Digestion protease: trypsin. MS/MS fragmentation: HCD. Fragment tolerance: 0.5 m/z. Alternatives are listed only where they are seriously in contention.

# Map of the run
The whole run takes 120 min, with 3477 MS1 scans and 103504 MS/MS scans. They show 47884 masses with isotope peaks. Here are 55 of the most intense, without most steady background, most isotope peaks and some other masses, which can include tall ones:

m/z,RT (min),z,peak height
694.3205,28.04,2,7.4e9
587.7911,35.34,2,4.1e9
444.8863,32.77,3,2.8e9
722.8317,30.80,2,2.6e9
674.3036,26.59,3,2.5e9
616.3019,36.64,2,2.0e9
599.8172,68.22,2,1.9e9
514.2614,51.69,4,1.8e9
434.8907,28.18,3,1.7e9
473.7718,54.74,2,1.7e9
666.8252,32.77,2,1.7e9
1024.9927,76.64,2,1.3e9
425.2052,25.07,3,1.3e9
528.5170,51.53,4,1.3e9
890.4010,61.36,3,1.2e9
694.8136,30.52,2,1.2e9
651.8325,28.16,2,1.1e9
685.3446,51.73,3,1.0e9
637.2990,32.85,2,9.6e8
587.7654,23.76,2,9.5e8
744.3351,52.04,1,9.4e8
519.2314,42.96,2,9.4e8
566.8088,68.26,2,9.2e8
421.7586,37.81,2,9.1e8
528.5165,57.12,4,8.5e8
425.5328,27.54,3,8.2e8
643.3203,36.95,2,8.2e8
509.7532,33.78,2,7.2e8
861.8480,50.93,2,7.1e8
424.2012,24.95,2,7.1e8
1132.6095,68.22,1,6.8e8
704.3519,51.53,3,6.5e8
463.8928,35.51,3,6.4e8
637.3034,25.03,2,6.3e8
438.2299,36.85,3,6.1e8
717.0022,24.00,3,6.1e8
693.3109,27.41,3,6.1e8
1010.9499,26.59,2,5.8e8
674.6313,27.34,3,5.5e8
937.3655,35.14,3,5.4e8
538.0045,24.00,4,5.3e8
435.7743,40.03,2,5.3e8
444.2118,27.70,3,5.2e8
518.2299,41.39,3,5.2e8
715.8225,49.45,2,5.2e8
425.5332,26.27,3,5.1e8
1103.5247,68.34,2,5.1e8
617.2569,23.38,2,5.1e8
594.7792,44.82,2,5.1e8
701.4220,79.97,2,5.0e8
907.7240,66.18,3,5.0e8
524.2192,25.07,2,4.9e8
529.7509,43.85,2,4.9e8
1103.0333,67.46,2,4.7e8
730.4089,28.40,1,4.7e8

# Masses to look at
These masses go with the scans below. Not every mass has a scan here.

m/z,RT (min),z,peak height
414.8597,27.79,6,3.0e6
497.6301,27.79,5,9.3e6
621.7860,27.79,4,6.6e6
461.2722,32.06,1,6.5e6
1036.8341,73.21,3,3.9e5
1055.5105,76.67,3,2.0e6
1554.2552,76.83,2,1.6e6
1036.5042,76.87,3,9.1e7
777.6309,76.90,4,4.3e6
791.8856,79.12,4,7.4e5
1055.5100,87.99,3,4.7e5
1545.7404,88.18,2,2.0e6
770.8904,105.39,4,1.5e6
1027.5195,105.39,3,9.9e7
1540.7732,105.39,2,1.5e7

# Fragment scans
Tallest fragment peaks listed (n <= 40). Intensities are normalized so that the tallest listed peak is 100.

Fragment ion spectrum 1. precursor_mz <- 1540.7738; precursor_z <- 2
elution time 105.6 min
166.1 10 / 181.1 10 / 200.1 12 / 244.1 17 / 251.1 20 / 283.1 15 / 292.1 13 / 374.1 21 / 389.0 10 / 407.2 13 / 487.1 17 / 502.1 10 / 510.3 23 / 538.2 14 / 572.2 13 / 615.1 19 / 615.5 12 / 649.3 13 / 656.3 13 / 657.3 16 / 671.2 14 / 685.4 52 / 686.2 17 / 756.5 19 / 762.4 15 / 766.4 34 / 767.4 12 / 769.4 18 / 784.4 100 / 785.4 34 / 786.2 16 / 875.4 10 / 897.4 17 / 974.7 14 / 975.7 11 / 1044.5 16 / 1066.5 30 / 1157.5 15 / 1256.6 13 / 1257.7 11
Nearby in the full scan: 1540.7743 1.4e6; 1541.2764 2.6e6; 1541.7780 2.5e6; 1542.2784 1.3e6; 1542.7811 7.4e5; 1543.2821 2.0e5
Fragment matches:
166.1 y1
251.1 b2
538.2 b5
784.4 b7
1066.5 b10
766.4 b7-H2O
510.3 a5
657.3 a6
756.5 a7
685.4 y5 or b6
767.4 b7-H2O iso1
785.4 b7 iso1
Top candidate: LHTDAFVPGQPFELQFLVLENEYQVF 60%

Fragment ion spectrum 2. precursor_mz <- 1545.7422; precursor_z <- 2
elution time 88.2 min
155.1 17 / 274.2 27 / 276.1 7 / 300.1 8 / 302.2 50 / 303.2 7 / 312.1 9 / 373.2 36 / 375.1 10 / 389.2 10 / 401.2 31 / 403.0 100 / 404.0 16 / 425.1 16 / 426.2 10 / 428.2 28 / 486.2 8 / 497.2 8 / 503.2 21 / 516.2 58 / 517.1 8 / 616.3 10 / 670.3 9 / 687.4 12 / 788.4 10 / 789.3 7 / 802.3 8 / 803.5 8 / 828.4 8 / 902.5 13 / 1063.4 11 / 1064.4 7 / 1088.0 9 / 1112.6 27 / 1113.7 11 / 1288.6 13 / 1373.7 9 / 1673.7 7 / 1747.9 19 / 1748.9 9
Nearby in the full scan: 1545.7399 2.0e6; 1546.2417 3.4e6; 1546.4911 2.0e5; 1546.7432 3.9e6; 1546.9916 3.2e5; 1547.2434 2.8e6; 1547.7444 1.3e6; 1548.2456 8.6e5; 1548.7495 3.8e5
Fragment matches:
276.1 y2
389.2 y3
503.2 y4
616.3 y5
687.4 y6
788.4 y7
902.5 y8
1112.6 y10
1373.7 y12
1747.9 y15
1088.0 y19++
1288.6 y23++
403.0 b3
516.2 b4
486.2 y4-NH3
375.1 a3
670.3 b6 or y6-NH3
404.0 b3 iso1
517.1 b4 iso1
1113.7 y10 iso1
1748.9 y15 iso1
Top candidate: C(pyrocam)VC(cam)LPGFVPSDKPNYC(cam)TPLNTALNLEK 75%

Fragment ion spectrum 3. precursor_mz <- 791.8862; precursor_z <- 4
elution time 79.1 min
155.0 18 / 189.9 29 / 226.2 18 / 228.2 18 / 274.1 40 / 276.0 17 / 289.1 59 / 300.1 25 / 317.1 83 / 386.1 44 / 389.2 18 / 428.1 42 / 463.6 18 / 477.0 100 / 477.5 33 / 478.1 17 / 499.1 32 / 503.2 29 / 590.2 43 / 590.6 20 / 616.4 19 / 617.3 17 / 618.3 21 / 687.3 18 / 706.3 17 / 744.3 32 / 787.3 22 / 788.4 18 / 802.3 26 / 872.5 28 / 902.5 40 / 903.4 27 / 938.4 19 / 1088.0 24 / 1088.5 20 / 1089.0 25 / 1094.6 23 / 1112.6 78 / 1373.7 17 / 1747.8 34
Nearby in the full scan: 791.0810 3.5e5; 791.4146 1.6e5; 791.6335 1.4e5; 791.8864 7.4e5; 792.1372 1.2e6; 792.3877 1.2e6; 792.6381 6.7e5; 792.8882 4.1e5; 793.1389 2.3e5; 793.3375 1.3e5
Fragment matches:
276.0 y2
389.2 y3
503.2 y4
616.4 y5
788.4 y7
902.5 y8
1112.6 y10
1373.7 y12
1747.8 y15
938.4 y16++
1088.0 y19++
317.1 b2
477.0 b3
590.2 b4
744.3 b6
1094.6 y10-H2O
189.9 a1
289.1 a2
687.3 y6 or b5
787.3 precursor-H2O++++
903.4 y8 iso1
Top candidate: (cam)-C(cam)VC(cam)LPGFVPSDKPNYC(cam)TPLNTALNLEK 75%

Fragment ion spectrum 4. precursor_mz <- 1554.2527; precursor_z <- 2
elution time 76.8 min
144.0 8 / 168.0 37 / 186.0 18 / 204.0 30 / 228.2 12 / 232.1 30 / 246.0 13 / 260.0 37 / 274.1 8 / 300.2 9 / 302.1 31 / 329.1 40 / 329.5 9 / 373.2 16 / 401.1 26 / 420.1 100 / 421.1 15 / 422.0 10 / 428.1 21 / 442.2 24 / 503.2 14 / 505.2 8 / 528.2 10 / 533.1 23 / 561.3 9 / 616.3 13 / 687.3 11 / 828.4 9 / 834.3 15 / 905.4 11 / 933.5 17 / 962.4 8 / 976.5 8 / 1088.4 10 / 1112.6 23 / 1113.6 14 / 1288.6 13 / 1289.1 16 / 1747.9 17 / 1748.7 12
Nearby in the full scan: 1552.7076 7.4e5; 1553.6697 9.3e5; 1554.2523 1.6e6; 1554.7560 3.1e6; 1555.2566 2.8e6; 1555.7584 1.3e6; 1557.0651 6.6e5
Fragment matches:
503.2 y4
616.3 y5
1112.6 y10
1747.9 y15
1288.6 y23++
260.0 b2
420.1 b3
533.1 b4
834.3 b7
933.5 b8
232.1 a2
505.2 a4
905.4 a8
687.3 b6 or y6
421.1 b3 iso1
1113.6 y10 iso1
1748.7 y15 iso1
Top candidate: C(cam)VC(cam)LPGFVPSDKPNYC(cam)TPLNTALNLEK 90%

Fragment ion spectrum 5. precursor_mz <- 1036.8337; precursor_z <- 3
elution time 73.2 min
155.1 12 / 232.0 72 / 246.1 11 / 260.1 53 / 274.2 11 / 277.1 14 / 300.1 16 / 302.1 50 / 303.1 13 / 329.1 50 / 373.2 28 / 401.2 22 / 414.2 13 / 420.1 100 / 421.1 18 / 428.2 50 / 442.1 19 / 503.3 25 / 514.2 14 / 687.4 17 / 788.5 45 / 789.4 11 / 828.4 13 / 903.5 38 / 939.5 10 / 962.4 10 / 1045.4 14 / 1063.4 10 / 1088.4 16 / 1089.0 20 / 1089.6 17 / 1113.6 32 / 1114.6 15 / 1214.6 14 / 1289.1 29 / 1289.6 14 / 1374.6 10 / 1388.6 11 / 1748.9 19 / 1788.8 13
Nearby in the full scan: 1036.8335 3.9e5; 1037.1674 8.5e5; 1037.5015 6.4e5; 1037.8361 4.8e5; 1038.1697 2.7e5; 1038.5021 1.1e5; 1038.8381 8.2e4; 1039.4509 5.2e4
Relative to scan 4, the neutral mass is about 0.99 Da heavier. Recurring here: that scan's b2, b3 and y4.
Fragment matches:
503.3 y4
687.4 y6
788.5 y7
903.5 y8
1113.6 y10
1214.6 y11
1374.6 y12
1748.9 y15
1089.0 y19++
1289.1 y23++
260.1 b2
420.1 b3
232.0 a2
1089.6 a10
421.1 b3 iso1
789.4 y7 iso1
1114.6 y10 iso1
Top candidate: C(cam)VC(cam)LPGFVPSDKPNYC(cam)TPLN(deam)TALNLEK 95%

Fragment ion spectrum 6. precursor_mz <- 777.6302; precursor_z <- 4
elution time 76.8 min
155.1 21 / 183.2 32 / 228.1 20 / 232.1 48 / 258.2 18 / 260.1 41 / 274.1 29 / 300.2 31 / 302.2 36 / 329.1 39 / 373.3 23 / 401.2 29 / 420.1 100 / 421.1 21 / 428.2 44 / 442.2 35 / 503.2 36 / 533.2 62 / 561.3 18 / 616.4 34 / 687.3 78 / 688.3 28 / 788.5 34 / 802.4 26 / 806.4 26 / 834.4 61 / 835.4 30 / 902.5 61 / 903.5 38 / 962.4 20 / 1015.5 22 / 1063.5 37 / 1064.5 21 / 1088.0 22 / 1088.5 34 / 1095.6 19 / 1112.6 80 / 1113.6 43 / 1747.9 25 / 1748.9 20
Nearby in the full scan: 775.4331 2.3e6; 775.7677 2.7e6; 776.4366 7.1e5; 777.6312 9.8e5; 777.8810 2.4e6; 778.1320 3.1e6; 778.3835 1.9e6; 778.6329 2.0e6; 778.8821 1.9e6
The same neutral mass as scan 4, at another charge and at about the same time. The peaks in common include that scan's b2, b3, b4, b7, y4, y5, y10 and y15.
Fragment matches:
503.2 y4
616.4 y5
788.5 y7
902.5 y8
1015.5 y9
1112.6 y10
1747.9 y15
1088.5 y19++
260.1 b2
420.1 b3
533.2 b4
834.4 b7
258.2 y2-H2O
1095.6 y10-NH3
232.1 a2
806.4 a7
687.3 b6 or y6
421.1 b3 iso1
835.4 b7 iso1
903.5 y8 iso1
1113.6 y10 iso1
1748.9 y15 iso1
Top candidate: C(cam)VC(cam)LPGFVPSDKPNYC(cam)TPLNTALNLEK 99%

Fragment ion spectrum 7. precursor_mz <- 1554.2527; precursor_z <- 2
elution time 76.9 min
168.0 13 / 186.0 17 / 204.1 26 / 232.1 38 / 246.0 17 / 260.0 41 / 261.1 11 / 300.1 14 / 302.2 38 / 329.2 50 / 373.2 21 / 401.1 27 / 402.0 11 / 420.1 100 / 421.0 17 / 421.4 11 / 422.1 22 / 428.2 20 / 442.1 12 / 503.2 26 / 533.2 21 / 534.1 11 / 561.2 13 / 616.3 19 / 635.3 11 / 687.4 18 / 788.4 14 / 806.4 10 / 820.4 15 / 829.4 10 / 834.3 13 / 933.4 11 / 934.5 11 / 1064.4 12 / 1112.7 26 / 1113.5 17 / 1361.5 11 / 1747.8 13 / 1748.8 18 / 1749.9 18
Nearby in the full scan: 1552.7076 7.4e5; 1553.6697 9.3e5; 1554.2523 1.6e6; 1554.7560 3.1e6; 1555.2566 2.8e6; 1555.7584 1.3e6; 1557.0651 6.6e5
Same precursor as scan 4 and at about the same time. Recurring here: that scan's b3, b4, b7, b8, y4, y5, y10 and y15.
Fragment matches:
503.2 y4
616.3 y5
687.4 y6
788.4 y7
1112.7 y10
1747.8 y15
260.0 b2
420.1 b3
533.2 b4
834.3 b7
933.4 b8
232.1 a2
806.4 a7
421.0 b3 iso1
1113.5 y10 iso1
Top candidate: C(cam)VC(cam)LPGFVPSDKPNYC(cam)TPLNTALNLEK 90%

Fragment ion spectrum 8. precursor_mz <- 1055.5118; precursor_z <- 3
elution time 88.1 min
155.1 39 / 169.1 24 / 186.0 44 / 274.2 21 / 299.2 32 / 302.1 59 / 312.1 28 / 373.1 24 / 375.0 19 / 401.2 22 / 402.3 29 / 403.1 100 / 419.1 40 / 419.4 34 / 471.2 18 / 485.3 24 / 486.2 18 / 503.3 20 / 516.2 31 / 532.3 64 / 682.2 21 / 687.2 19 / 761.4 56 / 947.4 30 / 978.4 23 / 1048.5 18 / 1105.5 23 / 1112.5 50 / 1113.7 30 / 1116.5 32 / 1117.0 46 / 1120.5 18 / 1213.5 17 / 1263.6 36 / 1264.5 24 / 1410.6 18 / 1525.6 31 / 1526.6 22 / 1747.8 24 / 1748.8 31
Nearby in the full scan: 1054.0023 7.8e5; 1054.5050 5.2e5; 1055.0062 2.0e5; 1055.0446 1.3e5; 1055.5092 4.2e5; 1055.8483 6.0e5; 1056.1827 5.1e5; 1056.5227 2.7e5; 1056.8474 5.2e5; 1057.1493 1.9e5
Fragment matches:
503.3 y4
1112.5 y10
1213.5 y11
1747.8 y15
1117.0 y19++
485.3 y4-H2O
687.2 y6 or b6
1113.7 y10 iso1
1748.8 y15 iso1
Top candidate: C(cam)VC(cam)LPGFVPSD(cam)KPNYC(cam)TPLNTALNLEK 20%; C(cam)VC(cam)LPGFVPSDK(cam)PNYC(cam)TPLNTALNLEK 15%
The site of the modification is ambiguous.

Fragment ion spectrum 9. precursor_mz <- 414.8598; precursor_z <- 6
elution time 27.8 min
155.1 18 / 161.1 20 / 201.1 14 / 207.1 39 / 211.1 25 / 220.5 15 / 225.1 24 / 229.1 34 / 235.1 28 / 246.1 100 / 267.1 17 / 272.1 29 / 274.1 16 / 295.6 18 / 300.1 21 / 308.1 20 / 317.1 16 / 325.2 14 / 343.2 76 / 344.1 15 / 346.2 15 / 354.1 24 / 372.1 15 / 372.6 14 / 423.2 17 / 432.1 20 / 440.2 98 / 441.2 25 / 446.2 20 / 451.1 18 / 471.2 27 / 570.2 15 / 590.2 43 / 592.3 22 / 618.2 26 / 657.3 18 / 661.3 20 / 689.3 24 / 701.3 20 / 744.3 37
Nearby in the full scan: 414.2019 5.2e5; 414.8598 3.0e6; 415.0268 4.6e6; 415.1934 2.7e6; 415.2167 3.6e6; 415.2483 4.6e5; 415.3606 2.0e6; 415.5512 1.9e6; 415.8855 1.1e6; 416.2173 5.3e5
Fragment matches:
272.1 y2
343.2 y3
440.2 y4
701.3 y6
274.1 b2
590.2 b4
295.6 b4++
744.3 b6
372.6 b6++
446.2 b7++
325.2 y3-H2O
423.2 y4-NH3
246.1 a2
441.2 y4 iso1
Top candidate: C(cam)IC(cam)RPGFAPSHEPHHC(cam)TPARP 99%

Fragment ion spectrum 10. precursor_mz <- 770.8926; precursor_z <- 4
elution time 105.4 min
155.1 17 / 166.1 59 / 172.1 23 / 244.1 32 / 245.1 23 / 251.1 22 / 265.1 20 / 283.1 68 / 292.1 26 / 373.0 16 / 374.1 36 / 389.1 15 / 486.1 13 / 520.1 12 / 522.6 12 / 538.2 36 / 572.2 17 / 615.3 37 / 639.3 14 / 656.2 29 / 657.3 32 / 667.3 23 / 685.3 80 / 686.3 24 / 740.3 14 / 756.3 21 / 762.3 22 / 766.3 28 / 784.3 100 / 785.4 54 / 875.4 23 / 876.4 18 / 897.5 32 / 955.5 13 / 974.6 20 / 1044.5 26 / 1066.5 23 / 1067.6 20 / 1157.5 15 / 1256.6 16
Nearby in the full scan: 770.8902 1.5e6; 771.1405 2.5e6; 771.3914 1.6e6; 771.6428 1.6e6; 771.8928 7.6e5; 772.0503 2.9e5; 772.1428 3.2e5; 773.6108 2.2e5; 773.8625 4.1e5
Fragment matches:
166.1 y1
265.1 y2
251.1 b2
538.2 b5
784.3 b7
1066.5 b10
520.1 b5-H2O
657.3 a6
667.3 b6-H2O or y5-H2O
685.3 y5 or b6
785.4 b7 iso1
1067.6 b10 iso1
Top candidate: LHTDAFVPGQPFELQFLVLENEYQVF 90%

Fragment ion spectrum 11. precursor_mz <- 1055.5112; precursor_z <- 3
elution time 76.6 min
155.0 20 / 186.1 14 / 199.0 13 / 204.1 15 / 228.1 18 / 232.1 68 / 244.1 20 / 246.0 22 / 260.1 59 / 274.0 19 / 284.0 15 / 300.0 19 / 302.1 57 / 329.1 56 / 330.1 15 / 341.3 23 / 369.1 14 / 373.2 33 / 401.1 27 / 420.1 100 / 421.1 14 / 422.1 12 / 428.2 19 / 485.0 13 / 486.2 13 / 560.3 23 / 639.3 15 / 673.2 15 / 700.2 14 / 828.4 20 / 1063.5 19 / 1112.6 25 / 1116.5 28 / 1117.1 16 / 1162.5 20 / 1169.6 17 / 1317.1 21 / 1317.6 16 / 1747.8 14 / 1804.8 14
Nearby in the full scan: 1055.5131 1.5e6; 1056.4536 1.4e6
Fragment matches:
560.3 y4
673.2 y5
373.2 y6++
1169.6 y10
1804.8 y15
1116.5 y19++
1317.1 y23++
260.1 b2
420.1 b3
428.2 y3-H2O
828.4 y7-NH3
232.1 a2
421.1 b3 iso1
Top candidate: C(cam)VC(cam)LPGFVPSDKPNYC(cam)TPLNTALNLE(cam)K 20%; C(cam)VC(cam)LPGFVPSDKPNYC(cam)TPLNTALNLEK(cam) 20%
The site of the modification is ambiguous.

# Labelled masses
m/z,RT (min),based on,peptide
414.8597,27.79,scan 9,C(cam)IC(cam)RPGFAPSHEPHHC(cam)TPARP
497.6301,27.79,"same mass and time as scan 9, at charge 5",C(cam)IC(cam)RPGFAPSHEPHHC(cam)TPARP
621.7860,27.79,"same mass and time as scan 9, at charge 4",C(cam)IC(cam)RPGFAPSHEPHHC(cam)TPARP
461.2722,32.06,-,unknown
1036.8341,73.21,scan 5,C(cam)VC(cam)LPGFVPSDKPNYC(cam)TPLN(deam)TALNLEK
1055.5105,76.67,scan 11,C(cam)VC(cam)LPGFVPSDKPNYC(cam)TPLNTALNLE(cam)K (only a guess)
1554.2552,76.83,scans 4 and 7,C(cam)VC(cam)LPGFVPSDKPNYC(cam)TPLNTALNLEK
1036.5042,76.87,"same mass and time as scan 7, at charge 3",C(cam)VC(cam)LPGFVPSDKPNYC(cam)TPLNTALNLEK
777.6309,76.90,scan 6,C(cam)VC(cam)LPGFVPSDKPNYC(cam)TPLNTALNLEK
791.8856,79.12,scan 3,(cam)-C(cam)VC(cam)LPGFVPSDKPNYC(cam)TPLNTALNLEK (uncertain)
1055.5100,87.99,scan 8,C(cam)VC(cam)LPGFVPSD(cam)KPNYC(cam)TPLNTALNLEK (only a guess)
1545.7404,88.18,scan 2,C(pyrocam)VC(cam)LPGFVPSDKPNYC(cam)TPLNTALNLEK (uncertain)
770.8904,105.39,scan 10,LHTDAFVPGQPFELQFLVLENEYQVF
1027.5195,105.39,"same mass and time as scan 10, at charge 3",LHTDAFVPGQPFELQFLVLENEYQVF
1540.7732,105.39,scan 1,LHTDAFVPGQPFELQFLVLENEYQVF (uncertain)